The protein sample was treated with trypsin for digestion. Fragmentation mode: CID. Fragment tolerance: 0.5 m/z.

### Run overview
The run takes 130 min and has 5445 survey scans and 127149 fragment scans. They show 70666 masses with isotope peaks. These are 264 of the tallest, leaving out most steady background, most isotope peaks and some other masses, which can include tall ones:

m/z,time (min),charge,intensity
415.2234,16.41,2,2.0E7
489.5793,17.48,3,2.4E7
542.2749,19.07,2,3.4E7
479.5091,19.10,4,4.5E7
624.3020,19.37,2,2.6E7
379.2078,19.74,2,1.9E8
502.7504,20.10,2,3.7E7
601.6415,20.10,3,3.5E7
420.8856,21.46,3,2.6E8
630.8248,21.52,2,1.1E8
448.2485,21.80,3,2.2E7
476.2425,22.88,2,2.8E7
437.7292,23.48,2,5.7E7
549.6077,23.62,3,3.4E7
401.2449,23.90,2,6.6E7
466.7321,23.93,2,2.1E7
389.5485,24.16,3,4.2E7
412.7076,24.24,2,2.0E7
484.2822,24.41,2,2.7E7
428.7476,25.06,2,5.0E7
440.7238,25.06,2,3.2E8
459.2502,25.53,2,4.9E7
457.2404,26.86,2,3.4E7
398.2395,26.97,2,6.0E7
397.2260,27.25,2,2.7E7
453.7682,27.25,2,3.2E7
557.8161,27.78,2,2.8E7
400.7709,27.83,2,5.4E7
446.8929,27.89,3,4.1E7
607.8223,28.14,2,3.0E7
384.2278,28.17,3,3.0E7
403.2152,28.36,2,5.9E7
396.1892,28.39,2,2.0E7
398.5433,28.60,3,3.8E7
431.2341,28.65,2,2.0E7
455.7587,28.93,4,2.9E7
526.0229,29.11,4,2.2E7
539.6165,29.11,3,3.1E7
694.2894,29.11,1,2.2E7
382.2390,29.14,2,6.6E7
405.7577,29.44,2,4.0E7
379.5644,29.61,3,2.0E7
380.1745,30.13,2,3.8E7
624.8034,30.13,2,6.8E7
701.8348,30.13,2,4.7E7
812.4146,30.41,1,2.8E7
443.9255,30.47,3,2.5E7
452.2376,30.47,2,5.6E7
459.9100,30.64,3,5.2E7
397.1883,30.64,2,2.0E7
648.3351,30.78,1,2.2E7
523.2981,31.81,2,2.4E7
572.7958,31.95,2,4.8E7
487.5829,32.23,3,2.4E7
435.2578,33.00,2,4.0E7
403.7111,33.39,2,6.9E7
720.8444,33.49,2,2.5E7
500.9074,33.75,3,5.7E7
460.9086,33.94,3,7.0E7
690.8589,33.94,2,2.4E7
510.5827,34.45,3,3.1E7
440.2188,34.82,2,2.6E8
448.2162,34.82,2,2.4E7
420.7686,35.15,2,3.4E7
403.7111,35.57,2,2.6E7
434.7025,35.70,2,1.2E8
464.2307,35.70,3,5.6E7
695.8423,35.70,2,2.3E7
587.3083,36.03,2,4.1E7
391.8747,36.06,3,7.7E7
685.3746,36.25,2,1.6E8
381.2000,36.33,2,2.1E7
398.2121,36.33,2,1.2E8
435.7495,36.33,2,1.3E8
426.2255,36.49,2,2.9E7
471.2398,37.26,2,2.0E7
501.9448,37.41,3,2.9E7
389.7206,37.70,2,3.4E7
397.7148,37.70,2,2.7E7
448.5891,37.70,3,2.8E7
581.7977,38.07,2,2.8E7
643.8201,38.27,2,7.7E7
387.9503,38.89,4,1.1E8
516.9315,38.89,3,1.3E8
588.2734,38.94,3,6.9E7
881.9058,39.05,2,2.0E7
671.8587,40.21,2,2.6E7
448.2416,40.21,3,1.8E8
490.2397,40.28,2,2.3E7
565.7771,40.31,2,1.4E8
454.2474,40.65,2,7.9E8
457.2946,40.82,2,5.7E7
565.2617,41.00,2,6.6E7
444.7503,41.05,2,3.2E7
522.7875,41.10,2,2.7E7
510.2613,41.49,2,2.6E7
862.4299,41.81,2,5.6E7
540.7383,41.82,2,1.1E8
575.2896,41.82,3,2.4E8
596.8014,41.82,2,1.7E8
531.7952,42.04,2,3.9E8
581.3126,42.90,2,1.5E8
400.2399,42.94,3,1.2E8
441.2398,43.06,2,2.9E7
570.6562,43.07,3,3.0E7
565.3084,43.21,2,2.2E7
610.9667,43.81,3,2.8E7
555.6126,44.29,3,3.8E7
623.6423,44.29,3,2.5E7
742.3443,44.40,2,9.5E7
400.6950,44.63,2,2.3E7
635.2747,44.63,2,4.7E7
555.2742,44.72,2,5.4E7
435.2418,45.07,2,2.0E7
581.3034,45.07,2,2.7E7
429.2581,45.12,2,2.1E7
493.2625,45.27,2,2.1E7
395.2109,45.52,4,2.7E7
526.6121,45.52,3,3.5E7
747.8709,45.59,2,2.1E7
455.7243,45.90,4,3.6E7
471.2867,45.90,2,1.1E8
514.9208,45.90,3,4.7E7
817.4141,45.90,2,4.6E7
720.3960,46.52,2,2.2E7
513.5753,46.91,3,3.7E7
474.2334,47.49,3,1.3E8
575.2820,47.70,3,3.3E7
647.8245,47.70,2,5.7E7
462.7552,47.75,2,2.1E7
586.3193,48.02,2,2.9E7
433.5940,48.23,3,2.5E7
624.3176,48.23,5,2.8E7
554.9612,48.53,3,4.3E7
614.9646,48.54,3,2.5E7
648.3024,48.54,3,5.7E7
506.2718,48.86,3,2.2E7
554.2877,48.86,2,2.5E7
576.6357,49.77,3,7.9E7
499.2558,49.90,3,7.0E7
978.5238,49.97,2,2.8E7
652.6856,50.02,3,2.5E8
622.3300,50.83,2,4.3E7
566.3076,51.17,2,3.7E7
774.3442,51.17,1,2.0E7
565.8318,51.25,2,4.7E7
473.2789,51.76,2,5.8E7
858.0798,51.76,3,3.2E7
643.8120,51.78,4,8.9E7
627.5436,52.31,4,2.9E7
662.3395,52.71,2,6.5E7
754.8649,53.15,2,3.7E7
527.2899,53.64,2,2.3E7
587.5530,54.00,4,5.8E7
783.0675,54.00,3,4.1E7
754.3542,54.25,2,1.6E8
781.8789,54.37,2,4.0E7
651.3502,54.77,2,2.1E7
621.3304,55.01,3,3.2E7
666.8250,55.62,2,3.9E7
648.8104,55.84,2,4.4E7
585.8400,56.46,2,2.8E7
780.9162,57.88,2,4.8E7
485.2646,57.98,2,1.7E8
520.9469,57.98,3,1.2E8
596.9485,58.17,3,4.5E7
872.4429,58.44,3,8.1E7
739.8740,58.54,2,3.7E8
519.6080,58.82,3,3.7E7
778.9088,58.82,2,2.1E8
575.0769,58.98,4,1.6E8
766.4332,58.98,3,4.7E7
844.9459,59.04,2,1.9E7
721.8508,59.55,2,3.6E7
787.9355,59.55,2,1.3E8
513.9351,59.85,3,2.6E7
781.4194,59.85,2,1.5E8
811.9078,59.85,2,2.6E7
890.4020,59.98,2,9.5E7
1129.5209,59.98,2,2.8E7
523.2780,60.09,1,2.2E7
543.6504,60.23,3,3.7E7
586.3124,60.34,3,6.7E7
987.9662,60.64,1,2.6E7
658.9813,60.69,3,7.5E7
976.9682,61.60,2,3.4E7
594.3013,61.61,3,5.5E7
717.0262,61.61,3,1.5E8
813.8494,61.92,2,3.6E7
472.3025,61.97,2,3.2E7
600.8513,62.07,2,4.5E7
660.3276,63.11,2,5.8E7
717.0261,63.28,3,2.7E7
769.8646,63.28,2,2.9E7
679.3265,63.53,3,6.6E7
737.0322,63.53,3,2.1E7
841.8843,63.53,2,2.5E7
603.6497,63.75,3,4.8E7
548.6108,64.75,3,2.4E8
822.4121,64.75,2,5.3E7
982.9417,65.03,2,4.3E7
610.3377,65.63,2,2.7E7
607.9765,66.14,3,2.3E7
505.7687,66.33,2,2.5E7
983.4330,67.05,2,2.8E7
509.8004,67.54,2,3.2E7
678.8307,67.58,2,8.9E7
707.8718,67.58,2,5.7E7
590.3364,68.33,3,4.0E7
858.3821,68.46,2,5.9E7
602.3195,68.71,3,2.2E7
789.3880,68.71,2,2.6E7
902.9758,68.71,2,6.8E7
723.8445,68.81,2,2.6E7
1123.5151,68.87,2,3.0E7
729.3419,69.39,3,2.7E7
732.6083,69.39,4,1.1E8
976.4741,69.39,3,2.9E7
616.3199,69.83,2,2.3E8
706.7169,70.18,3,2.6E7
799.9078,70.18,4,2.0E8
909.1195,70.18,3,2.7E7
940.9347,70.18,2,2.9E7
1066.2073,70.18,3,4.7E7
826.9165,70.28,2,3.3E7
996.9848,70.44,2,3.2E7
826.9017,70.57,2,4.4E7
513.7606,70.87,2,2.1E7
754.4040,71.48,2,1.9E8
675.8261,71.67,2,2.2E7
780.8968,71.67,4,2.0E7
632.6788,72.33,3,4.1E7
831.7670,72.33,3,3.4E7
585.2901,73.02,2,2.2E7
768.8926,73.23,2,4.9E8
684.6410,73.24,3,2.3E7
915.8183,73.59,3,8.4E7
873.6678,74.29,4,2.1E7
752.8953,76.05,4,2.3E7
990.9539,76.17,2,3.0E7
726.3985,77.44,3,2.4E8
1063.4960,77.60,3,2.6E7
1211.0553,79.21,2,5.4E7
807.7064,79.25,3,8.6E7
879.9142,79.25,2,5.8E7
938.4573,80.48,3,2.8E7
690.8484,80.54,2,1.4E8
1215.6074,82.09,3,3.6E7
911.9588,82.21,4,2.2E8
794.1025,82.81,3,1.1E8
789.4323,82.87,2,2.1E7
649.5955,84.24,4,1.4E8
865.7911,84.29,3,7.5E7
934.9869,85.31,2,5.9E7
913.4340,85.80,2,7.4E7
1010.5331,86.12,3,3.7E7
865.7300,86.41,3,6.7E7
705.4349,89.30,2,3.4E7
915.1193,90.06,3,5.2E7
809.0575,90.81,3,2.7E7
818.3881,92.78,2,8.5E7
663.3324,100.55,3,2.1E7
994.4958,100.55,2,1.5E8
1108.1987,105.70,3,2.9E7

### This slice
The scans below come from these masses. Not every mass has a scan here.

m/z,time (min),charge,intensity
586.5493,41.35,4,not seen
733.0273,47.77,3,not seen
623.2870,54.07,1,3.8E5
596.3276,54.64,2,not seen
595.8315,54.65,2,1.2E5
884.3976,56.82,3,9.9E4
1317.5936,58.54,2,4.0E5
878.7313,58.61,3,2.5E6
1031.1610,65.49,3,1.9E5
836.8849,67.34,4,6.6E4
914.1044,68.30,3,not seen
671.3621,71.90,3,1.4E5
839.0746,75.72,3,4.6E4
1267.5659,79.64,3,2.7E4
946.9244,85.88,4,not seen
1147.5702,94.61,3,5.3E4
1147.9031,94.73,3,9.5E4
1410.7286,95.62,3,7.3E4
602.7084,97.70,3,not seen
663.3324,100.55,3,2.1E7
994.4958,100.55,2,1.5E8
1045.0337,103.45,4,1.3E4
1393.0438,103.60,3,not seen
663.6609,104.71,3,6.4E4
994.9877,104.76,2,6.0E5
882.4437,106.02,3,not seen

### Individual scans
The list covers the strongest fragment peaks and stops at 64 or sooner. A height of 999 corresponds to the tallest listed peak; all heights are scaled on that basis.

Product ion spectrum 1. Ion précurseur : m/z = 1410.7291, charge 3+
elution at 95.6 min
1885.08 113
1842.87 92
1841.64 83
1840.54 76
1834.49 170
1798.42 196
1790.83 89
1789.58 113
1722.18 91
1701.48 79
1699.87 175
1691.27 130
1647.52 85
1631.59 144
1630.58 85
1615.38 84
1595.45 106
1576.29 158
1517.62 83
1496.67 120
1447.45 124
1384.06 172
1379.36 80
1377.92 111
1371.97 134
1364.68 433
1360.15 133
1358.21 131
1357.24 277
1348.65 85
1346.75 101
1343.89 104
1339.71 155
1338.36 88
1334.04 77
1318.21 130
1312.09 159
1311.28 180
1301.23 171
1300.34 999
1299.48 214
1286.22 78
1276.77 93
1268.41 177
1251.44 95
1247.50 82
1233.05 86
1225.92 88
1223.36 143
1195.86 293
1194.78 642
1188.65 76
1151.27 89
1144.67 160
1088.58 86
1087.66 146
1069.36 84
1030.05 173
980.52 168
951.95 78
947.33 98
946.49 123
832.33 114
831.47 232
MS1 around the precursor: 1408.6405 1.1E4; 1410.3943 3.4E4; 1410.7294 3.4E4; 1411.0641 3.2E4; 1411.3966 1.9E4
Shortlist:
  LALYTACGGVNPQQCLPITLDVGTENEELLKDPLYIGLR, probability 90%
Fragment matches:
- 831.47: y7
- 946.49: y8
- 951.95: y16^2
- 980.52: y17^2
- 1030.05: y18^2
- 1087.66: y19^2
- 1194.78: y21^2
- 1251.44: y22^2
- 1691.27: y30^2 or b32-H2O^2

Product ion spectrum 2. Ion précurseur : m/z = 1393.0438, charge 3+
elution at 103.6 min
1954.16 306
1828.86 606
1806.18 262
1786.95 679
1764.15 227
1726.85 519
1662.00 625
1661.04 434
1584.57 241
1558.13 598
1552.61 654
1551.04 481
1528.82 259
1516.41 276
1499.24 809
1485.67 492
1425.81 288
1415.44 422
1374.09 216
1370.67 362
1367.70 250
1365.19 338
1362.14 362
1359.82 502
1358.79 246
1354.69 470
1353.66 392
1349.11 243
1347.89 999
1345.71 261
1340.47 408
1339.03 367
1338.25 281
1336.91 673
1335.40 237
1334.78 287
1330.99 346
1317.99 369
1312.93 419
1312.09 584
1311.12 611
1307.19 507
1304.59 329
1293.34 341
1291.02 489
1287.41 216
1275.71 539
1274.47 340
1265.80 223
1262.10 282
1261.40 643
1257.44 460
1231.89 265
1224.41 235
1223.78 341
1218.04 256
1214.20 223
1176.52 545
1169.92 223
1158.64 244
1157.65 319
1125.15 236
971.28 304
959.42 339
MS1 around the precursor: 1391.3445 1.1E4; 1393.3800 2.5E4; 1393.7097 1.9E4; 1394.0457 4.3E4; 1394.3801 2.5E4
Shortlist:
  MLLADQGQSWKEEVVTIDTWMQGLLKPTC(cam)LYGQLPK, probability 60%
Fragment matches:
- 1125.15: y19^2
- 1176.52: y10
- 1231.89: b21^2 or b32^3
- 1274.47: b33^3 or y33^3
- 1304.59: y11
- 1661.04: y28^2

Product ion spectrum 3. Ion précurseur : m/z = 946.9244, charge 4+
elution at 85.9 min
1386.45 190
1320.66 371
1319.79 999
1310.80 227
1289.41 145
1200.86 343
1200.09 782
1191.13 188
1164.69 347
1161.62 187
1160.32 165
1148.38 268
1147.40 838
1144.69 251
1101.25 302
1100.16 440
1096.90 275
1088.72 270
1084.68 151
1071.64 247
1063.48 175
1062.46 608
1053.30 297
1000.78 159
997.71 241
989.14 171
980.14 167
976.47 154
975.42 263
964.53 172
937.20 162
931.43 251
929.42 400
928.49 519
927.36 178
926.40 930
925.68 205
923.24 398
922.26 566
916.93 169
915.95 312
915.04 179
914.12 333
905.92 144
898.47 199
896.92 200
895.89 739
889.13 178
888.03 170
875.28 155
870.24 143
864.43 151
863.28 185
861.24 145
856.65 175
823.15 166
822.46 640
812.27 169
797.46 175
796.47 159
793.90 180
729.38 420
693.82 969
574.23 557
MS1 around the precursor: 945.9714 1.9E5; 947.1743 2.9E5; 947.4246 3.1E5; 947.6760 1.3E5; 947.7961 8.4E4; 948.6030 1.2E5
Shortlist:
  DASSYLMMEHVSGALSDLSFGEAPAAPQPSMSSEER, probability 90%
Fragment matches:
- 693.82: y13^2
- 729.38: y14^2
- 793.90: y15^2
- 822.46: y16^2
- 895.89: y17^2
- 922.26: y8
- 923.24: y8 iso1
- 989.14: b19-H2O^2
- 1071.64: b20^2
- 1096.90: y21^2
- 1100.16: b21^2
- 1147.40: y10
- 1148.38: y10 iso1
- 1164.69: b22^2
- 1191.13: b23-H2O^2
- 1200.09: b23^2
- 1289.41: y12
- 1310.80: y26^2 or b26-H2O^2
- 1319.79: b26^2
- 1386.45: y13

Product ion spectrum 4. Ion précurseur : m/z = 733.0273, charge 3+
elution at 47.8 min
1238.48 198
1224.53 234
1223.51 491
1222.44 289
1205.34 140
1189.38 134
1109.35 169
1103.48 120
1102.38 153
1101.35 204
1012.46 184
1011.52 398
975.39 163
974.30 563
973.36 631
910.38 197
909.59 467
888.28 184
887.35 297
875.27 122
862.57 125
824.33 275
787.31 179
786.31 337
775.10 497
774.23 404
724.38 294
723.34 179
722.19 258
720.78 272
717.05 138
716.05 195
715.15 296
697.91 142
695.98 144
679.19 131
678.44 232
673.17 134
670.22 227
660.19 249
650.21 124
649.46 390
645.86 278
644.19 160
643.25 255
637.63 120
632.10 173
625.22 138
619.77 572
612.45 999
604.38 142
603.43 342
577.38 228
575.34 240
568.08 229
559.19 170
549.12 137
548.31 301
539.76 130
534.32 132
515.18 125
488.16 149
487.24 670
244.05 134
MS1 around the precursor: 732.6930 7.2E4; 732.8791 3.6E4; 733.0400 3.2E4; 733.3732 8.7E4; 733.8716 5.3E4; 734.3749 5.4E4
Shortlist:
  MPEDGLSEDKKPFKCFTPK, probability 45%
Fragment matches:
- 244.05: y2
- 548.31: y9^2
- 612.45: y10^2
- 625.22: b6-H2O
- 643.25: b6
- 670.22: y11^2
- 1223.51: y10
- 1224.53: y10 iso1

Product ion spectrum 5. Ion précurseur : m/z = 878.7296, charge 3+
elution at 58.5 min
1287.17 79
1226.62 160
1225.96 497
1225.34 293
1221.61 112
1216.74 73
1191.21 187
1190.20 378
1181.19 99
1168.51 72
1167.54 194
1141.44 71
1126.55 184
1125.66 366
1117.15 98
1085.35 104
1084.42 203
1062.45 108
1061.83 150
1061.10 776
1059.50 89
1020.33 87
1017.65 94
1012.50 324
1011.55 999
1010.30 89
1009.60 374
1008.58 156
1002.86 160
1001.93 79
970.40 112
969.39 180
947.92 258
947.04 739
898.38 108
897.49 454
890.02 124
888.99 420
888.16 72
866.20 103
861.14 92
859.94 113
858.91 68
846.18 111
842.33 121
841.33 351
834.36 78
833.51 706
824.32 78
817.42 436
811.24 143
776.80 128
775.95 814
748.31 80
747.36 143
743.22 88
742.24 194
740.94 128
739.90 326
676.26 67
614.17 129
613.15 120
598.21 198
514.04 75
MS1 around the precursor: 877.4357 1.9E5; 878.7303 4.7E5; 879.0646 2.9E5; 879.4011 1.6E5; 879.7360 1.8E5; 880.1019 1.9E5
Shortlist:
  ALAEEVEVQDGPNDDGEMFMRPGK, probability 99%
Fragment matches:
- 514.04: b5
- 613.15: b6
- 742.24: b7
- 743.22: b7 iso1
- 747.36: y13^2
- 775.95: y14^2
- 817.42: y22^3
- 833.51: y15^2
- 841.33: b8
- 842.33: b8 iso1
- 897.49: y16^2
- 947.04: y17^2
- 969.39: b9
- 970.40: b9 iso1
- 1011.55: y18^2
- 1061.10: y19^2
- 1084.42: b10
- 1085.35: b10 iso1
- 1125.66: y20^2
- 1141.44: b11
- 1167.54: y10 or b21^2
- 1190.20: y21^2
- 1225.96: y22^2

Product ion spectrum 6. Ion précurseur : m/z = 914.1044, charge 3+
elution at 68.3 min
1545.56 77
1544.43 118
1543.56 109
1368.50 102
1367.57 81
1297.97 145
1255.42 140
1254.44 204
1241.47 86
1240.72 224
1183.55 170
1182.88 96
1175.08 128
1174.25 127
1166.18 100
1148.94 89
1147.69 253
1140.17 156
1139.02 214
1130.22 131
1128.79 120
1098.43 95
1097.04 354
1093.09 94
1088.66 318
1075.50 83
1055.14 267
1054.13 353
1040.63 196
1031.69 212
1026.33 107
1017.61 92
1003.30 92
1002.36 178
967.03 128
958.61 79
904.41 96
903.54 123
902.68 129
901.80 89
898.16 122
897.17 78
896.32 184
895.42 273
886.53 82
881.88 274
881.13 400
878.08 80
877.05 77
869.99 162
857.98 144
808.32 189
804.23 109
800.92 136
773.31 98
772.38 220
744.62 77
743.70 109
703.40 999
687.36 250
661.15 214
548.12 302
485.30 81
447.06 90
Shortlist:
  REEQNFVVQNEINNMSFLTADNK, probability 99%
Fragment matches:
- 447.06: y4
- 548.12: y5
- 661.15: y6
- 687.36: b11^2
- 743.70: b12^2
- 800.92: b13^2
- 804.23: b6
- 808.32: y7
- 857.98: b14^2
- 869.99: y15^2
- 895.42: y8
- 896.32: y8 iso1
- 967.03: b16^2
- 1002.36: b8
- 1003.30: b8 iso1
- 1026.33: y9
- 1040.63: b17^2
- 1097.04: b18^2
- 1147.69: b19^2
- 1182.88: b20^2
- 1240.72: b21^2
- 1254.44: y11
- 1255.42: y11 iso1
- 1297.97: b22^2
- 1367.57: y12

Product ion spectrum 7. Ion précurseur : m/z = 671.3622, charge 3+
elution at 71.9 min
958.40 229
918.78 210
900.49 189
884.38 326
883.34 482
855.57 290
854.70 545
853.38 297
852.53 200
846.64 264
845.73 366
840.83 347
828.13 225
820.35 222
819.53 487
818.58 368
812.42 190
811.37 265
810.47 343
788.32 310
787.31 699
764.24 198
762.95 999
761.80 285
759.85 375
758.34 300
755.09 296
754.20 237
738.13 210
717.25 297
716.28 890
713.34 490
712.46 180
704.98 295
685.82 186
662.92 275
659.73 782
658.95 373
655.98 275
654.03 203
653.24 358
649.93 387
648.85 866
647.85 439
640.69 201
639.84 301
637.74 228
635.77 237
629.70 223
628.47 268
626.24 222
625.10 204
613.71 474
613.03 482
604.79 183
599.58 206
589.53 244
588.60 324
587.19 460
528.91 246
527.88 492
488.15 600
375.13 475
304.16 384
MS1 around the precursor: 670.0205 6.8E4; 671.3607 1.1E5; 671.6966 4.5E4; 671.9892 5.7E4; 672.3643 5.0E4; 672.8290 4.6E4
Shortlist:
  GEKGNPGFLGPIGHPGPVGPK, probability 80%
Fragment matches:
- 527.88: b11^2
- 613.03: b13^2
- 613.71: y13^2
- 758.34: b16^2
- 764.24: y16^2
- 787.31: b8
- 900.49: b9
- 958.40: y10

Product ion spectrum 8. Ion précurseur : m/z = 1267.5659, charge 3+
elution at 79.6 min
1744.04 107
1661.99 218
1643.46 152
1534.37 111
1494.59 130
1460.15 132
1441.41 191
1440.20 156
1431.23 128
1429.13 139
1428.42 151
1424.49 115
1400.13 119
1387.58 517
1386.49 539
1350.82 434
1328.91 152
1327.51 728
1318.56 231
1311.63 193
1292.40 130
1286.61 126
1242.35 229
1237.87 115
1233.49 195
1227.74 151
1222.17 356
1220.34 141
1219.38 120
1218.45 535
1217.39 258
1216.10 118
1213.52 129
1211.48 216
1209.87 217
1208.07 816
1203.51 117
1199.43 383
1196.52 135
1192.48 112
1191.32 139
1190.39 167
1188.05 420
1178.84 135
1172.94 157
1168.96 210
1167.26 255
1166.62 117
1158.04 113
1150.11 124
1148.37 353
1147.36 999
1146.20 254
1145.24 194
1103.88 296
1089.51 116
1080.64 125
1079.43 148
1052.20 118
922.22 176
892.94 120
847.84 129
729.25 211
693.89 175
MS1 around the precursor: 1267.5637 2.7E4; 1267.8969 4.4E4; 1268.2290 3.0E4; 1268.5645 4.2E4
Shortlist:
  DASSYLM(ox)MEHVSGALSDLSFGEAPAAPQPSMSSEER, probability 35%
  DASSYLMM(ox)EHVSGALSDLSFGEAPAAPQPSMSSEER, probability 25%
Same sequence; the site is what is uncertain.
Fragment matches for the first candidate:
- 693.89: y13^2
- 729.25: y14^2
- 922.22: y8
- 1079.43: b20^2
- 1147.36: y10
- 1148.37: y10 iso1
- 1172.94: b22^2
- 1208.07: b23^2
- 1217.39: y24^2
- 1218.45: y11
- 1219.38: y11 iso1
- 1292.40: b25^2
- 1318.56: b26-H2O^2
- 1327.51: b26^2
- 1386.49: y13
- 1387.58: y13 iso1
- 1424.49: b13
- 1431.23: b28-H2O^2
- 1440.20: b28^2
- 1643.46: y16

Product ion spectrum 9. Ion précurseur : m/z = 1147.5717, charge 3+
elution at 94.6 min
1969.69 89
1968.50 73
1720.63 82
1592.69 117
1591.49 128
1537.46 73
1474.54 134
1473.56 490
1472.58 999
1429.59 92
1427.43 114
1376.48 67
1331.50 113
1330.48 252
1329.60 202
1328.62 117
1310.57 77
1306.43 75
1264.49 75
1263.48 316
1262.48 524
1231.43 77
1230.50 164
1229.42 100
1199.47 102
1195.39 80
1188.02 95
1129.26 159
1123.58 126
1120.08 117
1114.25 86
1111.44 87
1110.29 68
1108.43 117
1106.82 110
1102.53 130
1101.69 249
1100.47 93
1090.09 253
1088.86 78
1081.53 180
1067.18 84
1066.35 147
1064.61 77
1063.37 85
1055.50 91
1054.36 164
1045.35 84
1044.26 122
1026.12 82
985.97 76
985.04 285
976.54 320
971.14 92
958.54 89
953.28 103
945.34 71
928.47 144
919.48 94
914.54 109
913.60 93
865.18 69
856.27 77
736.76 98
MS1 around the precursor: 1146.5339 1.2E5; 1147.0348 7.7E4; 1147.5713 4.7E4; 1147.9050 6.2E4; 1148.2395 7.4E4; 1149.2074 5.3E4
Shortlist:
  SNDKELEEVNLNNIQDIPIPVLSDLC(cam)EAMK, probability 90%
Fragment matches:
- 736.76: y13^2
- 919.48: b16-H2O^2
- 928.47: b16^2
- 945.34: b8
- 953.28: y8
- 985.04: b17^2
- 1044.26: b9
- 1045.35: b9 iso1
- 1066.35: y9
- 1067.18: y9 iso1
- 1090.09: b19^2
- 1188.02: b21^2
- 1199.47: y21^2
- 1262.48: y11
- 1263.48: y11 iso1
- 1472.58: y13
- 1473.56: y13 iso1

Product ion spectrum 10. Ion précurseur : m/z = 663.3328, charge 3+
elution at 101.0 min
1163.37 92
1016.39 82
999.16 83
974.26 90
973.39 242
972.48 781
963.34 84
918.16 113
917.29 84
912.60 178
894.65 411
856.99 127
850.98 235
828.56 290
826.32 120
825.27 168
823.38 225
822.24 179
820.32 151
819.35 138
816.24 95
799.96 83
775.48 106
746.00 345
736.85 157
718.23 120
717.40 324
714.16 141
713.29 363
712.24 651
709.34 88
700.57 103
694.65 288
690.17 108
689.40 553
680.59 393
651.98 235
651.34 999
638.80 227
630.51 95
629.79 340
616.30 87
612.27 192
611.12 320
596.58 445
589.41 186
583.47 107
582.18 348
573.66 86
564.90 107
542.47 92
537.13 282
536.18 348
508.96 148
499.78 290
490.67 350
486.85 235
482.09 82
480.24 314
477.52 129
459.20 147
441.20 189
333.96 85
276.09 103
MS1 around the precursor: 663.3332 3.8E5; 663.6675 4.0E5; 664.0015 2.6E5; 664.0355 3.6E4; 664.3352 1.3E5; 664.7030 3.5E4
Shortlist:
  EASGPINFTVFLTMFGEK, probability 99%
Fragment matches:
- 276.09: y2
- 459.20: b9^2
- 480.24: y4
- 486.85: y8^2
- 499.78: b10-H2O^2
- 508.96: b10^2
- 536.18: y9^2
- 582.18: b11^2
- 611.12: y5
- 629.79: b12-H2O^2
- 638.80: b12^2
- 651.34: b7-H2O or y11-H2O^2
- 680.59: b13-H2O^2
- 689.40: b13^2
- 712.24: y6
- 713.29: y6 iso1
- 717.40: y12^2
- 746.00: b14-H2O^2
- 816.24: b8
- 822.24: y14^2
- 825.27: y7
- 828.56: b15^2
- 850.98: y15^2
- 856.99: b16^2
- 894.65: y16^2
- 912.60: b17-H2O^2
- 917.29: b9
- 972.48: y8
- 973.39: y8 iso1
- 1016.39: b10
- 1163.37: b11

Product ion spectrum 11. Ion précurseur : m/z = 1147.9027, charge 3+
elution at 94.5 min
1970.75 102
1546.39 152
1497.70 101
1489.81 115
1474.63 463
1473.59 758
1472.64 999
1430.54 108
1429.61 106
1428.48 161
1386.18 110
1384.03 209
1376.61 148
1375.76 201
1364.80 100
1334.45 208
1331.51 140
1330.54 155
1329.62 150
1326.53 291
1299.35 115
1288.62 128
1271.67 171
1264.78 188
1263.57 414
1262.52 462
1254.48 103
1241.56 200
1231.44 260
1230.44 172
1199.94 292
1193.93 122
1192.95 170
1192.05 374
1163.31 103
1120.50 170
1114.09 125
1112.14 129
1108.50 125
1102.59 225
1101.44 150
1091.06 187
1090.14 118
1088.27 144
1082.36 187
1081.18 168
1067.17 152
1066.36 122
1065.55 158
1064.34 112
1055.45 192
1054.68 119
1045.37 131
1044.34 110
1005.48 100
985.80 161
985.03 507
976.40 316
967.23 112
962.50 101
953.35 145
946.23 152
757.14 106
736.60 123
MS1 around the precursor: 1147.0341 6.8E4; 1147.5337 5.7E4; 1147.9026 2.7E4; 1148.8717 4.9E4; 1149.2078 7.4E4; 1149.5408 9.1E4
Shortlist:
  SNDKELEEVNLNNIQDIPIPVLSDLC(cam)EAMK via the M+1 peak, probability 90%
Fragment matches:
- 953.35: y8
- 976.40: b17-H2O^2 or b17-NH3^2
- 985.03: b17^2
- 1044.34: b9
- 1090.14: b19^2
- 1254.48: b11-NH3
- 1262.52: y11
- 1263.57: y11 iso1
- 1271.67: b11
- 1288.62: b23^2
- 1375.76: y12
- 1376.61: y12 iso1
- 1472.64: y13
- 1473.59: y13 iso1

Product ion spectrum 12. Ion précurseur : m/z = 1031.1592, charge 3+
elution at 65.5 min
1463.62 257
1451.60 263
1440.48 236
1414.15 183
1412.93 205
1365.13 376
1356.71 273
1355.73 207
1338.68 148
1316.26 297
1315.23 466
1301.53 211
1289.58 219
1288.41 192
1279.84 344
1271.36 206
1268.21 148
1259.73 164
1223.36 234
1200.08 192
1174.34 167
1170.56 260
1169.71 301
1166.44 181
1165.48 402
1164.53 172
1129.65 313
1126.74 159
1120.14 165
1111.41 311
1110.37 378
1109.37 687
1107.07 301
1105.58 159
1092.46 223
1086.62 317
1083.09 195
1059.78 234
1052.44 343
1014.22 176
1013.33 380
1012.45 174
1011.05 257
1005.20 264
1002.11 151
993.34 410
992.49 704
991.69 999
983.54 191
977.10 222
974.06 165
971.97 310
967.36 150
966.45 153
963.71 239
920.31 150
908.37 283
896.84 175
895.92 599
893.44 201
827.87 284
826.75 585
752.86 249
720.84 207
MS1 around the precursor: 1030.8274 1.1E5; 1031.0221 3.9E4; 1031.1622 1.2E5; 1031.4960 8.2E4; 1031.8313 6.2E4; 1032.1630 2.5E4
Shortlist:
  VITNQYNSPTGLYSSENISNFNNAVESK via the M+1 peak, probability 70%
  VITNQYNSPTGLYSSENISN(deam)FNNAVESK, probability 5%
The extra dalton could be deamidation or an isotope peak.
Fragment matches for the first candidate:
- 908.37: y8
- 920.31: b8
- 991.69: b18^2
- 1083.09: b20-H2O^2
- 1092.46: y10-NH3 or b20^2
- 1109.37: y10
- 1110.37: y10 iso1
- 1129.65: y21^2
- 1165.48: b21^2
- 1268.21: y23^2
- 1279.84: b23^2
- 1288.41: b12
- 1315.23: b24^2
- 1355.73: b25-H2O^2
- 1365.13: b25^2
- 1451.60: b13

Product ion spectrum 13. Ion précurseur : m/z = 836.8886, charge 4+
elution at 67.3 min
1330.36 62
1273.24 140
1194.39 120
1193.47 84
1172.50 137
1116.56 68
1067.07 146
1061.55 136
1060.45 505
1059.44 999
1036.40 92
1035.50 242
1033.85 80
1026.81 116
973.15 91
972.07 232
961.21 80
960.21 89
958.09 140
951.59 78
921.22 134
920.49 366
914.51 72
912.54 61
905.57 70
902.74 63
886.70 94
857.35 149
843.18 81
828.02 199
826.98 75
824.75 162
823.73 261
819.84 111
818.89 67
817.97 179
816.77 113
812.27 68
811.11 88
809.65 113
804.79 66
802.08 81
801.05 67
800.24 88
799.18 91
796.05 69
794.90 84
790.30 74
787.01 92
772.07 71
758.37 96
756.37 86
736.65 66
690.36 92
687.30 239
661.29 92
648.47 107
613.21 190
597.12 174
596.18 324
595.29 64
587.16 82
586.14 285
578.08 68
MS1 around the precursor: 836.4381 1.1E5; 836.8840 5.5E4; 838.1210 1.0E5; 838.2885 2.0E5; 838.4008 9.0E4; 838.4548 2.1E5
Shortlist:
  (ac)-MEAAHSKSTEEC(cam)LSYFGVSETTGLTPDQVK, probability 90%
Fragment matches:
- 586.14: y5
- 587.16: y5 iso1
- 687.30: y6
- 857.35: y8
- 920.49: b25^3
- 1035.50: b18^2
- 1059.44: y10
- 1060.45: y10 iso1
- 1194.39: b21^2
- 1273.24: b23^2

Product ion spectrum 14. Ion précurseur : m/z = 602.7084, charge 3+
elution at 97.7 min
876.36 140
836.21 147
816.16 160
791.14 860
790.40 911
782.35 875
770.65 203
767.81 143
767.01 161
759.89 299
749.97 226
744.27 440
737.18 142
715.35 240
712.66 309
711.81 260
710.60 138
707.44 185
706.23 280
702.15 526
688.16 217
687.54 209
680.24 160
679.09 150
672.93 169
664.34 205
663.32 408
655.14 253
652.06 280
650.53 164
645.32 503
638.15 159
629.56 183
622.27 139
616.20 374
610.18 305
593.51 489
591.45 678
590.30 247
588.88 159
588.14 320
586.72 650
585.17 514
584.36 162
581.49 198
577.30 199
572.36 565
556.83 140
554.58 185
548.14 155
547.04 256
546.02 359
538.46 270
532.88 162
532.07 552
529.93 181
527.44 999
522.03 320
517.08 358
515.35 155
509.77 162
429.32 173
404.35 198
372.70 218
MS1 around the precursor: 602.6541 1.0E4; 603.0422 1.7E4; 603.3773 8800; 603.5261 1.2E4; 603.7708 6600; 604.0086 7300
Shortlist:
  LLPLLISQALGVALEQK, probability 99%
Fragment matches:
- 429.32: y8^2
- 517.08: y4
- 532.07: b10^2
- 572.36: y11^2
- 588.14: y5
- 610.18: b12^2
- 645.32: b13^2
- 663.32: b6
- 664.34: b6 iso1
- 702.15: b14^2
- 744.27: y7
- 790.40: y15^2

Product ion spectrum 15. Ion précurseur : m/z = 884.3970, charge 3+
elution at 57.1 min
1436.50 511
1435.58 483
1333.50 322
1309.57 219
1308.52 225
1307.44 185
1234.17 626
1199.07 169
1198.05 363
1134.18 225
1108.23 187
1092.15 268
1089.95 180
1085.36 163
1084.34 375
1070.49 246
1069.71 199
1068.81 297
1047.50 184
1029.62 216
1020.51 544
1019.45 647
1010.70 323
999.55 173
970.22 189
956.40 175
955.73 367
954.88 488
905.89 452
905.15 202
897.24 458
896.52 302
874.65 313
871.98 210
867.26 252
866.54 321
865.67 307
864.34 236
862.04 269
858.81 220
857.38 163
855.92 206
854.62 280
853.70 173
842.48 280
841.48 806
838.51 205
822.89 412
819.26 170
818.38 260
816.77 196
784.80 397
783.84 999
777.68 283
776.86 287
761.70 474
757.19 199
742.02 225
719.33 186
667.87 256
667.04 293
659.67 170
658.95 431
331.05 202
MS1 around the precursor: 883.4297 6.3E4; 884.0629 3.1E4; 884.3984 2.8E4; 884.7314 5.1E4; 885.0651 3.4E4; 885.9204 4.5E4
Shortlist:
  ALAEEVEVQDGPNDDGEMFM(ox)RPGK via the M+1 peak, probability 70%
Fragment matches:
- 783.84: y14^2
- 822.89: y22^3
- 841.48: b8 or y15^2
- 954.88: y17^2
- 1019.45: y18^2
- 1068.81: y19^2 or y9
- 1084.34: b10
- 1085.36: b10 iso1
- 1198.05: y21^2

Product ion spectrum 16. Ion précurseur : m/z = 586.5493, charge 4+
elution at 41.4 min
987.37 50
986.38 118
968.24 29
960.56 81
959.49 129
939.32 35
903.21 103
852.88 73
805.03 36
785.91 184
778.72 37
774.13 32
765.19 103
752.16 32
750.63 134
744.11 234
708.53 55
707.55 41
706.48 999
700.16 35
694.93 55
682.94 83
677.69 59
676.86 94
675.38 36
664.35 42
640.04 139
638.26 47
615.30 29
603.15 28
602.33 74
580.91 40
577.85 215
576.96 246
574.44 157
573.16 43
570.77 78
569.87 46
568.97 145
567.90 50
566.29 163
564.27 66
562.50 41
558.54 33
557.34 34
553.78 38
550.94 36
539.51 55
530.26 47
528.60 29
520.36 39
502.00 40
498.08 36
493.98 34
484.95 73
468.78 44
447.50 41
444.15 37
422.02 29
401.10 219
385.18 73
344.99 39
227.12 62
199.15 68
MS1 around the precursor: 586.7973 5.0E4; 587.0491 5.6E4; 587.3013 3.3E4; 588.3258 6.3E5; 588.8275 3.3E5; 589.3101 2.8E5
Shortlist:
  ILAQITGTEHLTESENDN(deam)TKK, probability 25%
  ILAQITGTEHLTESEN(deam)DNTKK, probability 20%
Same sequence; the site is what is uncertain.
Fragment matches for the first candidate:
- 199.15: a2
- 227.12: b2
- 568.97: y15^3
- 640.04: b12^2 or y17^3
- 682.94: y18^3
- 706.48: y19^3
- 744.11: y20^3
- 903.21: y16^2
- 959.49: y17^2

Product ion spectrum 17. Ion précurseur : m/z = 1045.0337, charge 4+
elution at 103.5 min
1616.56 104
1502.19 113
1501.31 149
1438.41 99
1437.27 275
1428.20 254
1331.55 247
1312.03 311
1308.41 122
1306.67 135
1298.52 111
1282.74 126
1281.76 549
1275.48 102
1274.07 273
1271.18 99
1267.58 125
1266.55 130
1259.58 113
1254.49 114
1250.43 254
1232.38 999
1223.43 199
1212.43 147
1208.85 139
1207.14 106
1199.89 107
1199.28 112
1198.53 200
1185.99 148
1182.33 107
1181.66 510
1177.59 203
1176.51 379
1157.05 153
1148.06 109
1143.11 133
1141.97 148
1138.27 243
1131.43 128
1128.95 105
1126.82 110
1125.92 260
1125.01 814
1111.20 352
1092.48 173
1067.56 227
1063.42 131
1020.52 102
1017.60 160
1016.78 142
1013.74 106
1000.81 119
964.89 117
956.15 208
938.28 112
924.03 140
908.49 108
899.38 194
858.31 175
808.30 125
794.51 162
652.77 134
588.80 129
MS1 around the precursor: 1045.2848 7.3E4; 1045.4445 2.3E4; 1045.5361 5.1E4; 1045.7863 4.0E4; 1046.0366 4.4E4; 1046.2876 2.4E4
Shortlist:
  MLLADQGQSWKEEVVTIDTWMQGLLKPTC(cam)LYGQLPK, probability 90%
Fragment matches:
- 794.51: y14^2
- 808.30: b14^2
- 908.49: b16^2
- 924.03: y16^2
- 1013.74: b18-H2O^2
- 1067.56: y18^2 or b28^3
- 1125.01: y19^2
- 1176.51: y10
- 1177.59: y10 iso1
- 1181.66: y20^2
- 1232.38: y21^2
- 1281.76: y22^2
- 1312.03: y34^3 or b34^3
- 1331.55: y23^2
- 1437.27: b25^2
- 1501.31: b26^2

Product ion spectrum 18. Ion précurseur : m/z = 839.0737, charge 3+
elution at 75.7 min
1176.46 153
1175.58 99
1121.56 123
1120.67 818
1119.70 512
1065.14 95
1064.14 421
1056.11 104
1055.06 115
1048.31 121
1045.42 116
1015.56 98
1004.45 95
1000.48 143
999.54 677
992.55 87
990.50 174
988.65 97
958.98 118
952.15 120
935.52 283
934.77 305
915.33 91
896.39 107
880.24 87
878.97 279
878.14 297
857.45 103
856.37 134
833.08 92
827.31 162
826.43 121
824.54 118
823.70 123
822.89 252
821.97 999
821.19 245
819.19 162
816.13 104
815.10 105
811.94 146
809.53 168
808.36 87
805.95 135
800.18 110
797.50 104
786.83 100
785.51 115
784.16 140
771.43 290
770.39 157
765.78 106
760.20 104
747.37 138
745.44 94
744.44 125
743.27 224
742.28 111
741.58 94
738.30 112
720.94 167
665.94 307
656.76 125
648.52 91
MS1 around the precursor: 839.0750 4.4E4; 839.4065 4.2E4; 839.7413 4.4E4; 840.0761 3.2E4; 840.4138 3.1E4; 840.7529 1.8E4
Shortlist:
  QFLEELLTTQ(deam)C(cam)DRFSQEEIK, probability 55%
  QFLEELLTTQC(cam)DRFSQ(deam)EEIK, probability 30%
Same sequence; the site is what is uncertain.
Fragment matches for the first candidate:
- 720.94: y11^2
- 771.43: y12^2
- 821.97: y13^2
- 934.77: y15^2
- 999.54: y16^2 or b16^2
- 1064.14: y17^2 or b17^2
- 1119.70: b18-H2O^2
- 1120.67: y18^2

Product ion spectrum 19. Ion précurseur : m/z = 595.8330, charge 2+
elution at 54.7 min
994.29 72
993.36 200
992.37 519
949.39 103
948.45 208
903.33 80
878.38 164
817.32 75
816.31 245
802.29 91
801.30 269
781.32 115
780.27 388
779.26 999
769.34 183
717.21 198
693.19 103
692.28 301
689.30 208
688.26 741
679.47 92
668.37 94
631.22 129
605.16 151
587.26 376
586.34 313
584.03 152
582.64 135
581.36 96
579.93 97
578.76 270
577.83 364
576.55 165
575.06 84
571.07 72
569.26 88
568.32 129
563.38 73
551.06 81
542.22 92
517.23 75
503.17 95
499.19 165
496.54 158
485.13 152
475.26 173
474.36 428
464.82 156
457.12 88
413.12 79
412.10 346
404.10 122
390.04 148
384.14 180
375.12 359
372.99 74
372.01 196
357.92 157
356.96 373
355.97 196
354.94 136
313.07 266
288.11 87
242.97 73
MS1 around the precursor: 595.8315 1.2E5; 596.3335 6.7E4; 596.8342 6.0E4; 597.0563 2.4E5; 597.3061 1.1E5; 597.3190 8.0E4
Shortlist:
  VVNVSSMVSLR, probability 99%
Fragment matches:
- 288.11: y2
- 313.07: b3
- 375.12: y3
- 384.14: a4
- 412.10: b4
- 413.12: b4 iso1
- 457.12: y4-NH3
- 474.36: y4
- 475.26: y4 iso1
- 499.19: b5
- 605.16: y5
- 692.28: y6
- 693.19: y6 iso1
- 717.21: b7
- 779.26: y7
- 780.27: y7 iso1
- 816.31: b8
- 817.32: b8 iso1
- 878.38: y8
- 903.33: b9
- 992.37: y9
- 993.36: y9 iso1

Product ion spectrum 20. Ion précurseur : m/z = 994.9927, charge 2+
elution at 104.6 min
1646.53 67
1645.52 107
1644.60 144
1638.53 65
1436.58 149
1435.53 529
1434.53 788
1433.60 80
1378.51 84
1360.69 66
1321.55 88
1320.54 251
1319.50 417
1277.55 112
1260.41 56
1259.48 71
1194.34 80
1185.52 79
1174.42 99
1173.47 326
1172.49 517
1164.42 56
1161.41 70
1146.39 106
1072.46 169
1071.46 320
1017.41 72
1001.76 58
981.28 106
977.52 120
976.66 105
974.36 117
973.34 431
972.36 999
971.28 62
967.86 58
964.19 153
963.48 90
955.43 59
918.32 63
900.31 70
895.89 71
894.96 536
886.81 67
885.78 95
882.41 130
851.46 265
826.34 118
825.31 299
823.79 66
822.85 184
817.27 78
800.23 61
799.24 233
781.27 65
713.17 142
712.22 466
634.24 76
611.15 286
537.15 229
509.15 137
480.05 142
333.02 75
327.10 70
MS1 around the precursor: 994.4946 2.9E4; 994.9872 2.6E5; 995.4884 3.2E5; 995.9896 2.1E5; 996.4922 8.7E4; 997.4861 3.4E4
Against scan 10, the neutral mass is about 0.99 Da heavier. Shared peaks include that scan's y4, y5, y6, y7, y8, y15^2 and y16^2.
Shortlist:
  EASGPIN(deam)FTVFLTMFGEK, probability 85%
Fragment matches:
- 327.10: b4-H2O
- 333.02: y3
- 480.05: y4
- 537.15: b6-H2O
- 611.15: y5
- 712.22: y6
- 713.17: y6 iso1
- 799.24: b8-H2O
- 817.27: b8
- 822.85: y14^2
- 825.31: y7
- 826.34: y7 iso1
- 851.46: y15^2
- 885.78: y16-H2O^2
- 894.96: y16^2
- 900.31: b9-H2O
- 918.32: b9
- 955.43: y8-NH3
- 972.36: y8
- 973.34: y8 iso1
- 1017.41: b10
- 1071.46: y9
- 1072.46: y9 iso1
- 1146.39: b11-H2O
- 1164.42: b11
- 1172.49: y10
- 1173.47: y10 iso1
- 1259.48: b12-H2O
- 1277.55: b12
- 1319.50: y11
- 1320.54: y11 iso1
- 1360.69: b13-H2O
- 1378.51: b13
- 1434.53: y12
- 1435.53: y12 iso1
- 1638.53: b15-H2O
- 1644.60: y14
- 1645.52: y14 iso1

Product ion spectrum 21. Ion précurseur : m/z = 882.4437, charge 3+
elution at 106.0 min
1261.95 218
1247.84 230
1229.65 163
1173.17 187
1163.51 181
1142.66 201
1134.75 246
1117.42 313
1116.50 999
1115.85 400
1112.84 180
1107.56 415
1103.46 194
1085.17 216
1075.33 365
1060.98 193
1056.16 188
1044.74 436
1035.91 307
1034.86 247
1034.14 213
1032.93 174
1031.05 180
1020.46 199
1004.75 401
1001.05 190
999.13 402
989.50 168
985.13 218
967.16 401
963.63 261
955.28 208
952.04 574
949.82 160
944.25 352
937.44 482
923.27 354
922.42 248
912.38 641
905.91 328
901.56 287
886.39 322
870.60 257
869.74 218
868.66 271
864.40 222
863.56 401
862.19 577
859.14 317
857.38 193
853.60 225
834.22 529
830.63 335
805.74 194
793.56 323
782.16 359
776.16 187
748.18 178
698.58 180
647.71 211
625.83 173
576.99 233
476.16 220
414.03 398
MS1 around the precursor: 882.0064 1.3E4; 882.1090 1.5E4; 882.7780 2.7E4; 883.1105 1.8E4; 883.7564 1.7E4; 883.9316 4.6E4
Shortlist:
  NWIPTAGMWGTVGAVGLVWATDWR via the M+1 peak, probability 45%
Fragment matches:
- 414.03: b3
- 476.16: y3
- 834.22: y6
- 905.91: b18^2
- 999.13: b19^2
- 1034.86: b20^2
- 1085.17: b21^2
- 1103.46: y9
- 1116.50: y21^2
- 1142.66: b22^2

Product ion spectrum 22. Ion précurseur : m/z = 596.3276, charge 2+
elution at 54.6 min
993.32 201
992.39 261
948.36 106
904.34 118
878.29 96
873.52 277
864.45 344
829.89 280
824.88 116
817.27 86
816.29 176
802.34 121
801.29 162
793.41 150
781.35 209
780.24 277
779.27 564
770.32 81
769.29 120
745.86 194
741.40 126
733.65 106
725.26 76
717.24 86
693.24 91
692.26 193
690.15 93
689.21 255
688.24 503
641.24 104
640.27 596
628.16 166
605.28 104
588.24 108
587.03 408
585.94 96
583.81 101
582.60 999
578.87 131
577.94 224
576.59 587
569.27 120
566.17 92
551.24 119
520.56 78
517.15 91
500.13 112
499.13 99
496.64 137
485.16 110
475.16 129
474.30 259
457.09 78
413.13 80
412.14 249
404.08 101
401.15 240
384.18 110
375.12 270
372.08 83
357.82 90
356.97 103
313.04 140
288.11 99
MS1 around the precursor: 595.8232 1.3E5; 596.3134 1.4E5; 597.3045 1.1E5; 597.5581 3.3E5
Shortlist:
  VVNVSSMVSLR via the M+1 peak, probability 85%
Fragment matches:
- 288.11: y2
- 313.04: b3
- 375.12: y3
- 384.18: a4
- 412.14: b4
- 413.13: b4 iso1
- 457.09: y4-NH3
- 474.30: y4
- 496.64: y9^2
- 499.13: b5
- 587.03: parent-H2O^2
- 605.28: y5
- 692.26: y6
- 693.24: y6 iso1
- 717.24: b7
- 779.27: y7
- 780.24: y7 iso1
- 816.29: b8
- 817.27: b8 iso1
- 878.29: y8
- 992.39: y9
- 993.32: y9 iso1

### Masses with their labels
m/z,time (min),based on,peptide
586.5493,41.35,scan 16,ILAQITGTEHLTESENDN(deam)TKK (only a guess)
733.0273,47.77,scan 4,MPEDGLSEDKKPFKCFTPK (only a guess)
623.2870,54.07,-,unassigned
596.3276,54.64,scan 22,VVNVSSMVSLR via the M+1 peak
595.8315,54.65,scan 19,VVNVSSMVSLR
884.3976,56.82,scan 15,ALAEEVEVQDGPNDDGEMFM(ox)RPGK via the M+1 peak (uncertain)
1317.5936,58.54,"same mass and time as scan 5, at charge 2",ALAEEVEVQDGPNDDGEMFMRPGK
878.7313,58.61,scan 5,ALAEEVEVQDGPNDDGEMFMRPGK
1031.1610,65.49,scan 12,VITNQYNSPTGLYSSENISNFNNAVESK via the M+1 peak (uncertain)
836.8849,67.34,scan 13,(ac)-MEAAHSKSTEEC(cam)LSYFGVSETTGLTPDQVK
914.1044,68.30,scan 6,REEQNFVVQNEINNMSFLTADNK
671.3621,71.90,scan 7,GEKGNPGFLGPIGHPGPVGPK (uncertain)
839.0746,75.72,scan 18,QFLEELLTTQ(deam)C(cam)DRFSQEEIK (site uncertain)
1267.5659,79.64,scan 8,DASSYLM(ox)MEHVSGALSDLSFGEAPAAPQPSMSSEER (only a guess)
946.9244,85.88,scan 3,DASSYLMMEHVSGALSDLSFGEAPAAPQPSMSSEER
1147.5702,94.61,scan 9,SNDKELEEVNLNNIQDIPIPVLSDLC(cam)EAMK
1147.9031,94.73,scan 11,SNDKELEEVNLNNIQDIPIPVLSDLC(cam)EAMK via the M+1 peak
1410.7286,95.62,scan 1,LALYTACGGVNPQQCLPITLDVGTENEELLKDPLYIGLR
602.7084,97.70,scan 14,LLPLLISQALGVALEQK
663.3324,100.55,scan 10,EASGPINFTVFLTMFGEK
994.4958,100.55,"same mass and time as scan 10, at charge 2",EASGPINFTVFLTMFGEK
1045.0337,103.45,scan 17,MLLADQGQSWKEEVVTIDTWMQGLLKPTC(cam)LYGQLPK
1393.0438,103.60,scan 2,MLLADQGQSWKEEVVTIDTWMQGLLKPTC(cam)LYGQLPK (uncertain)
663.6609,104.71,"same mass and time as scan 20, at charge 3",EASGPIN(deam)FTVFLTMFGEK
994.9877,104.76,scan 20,EASGPIN(deam)FTVFLTMFGEK
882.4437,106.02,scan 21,NWIPTAGMWGTVGAVGLVWATDWR via the M+1 peak (only a guess)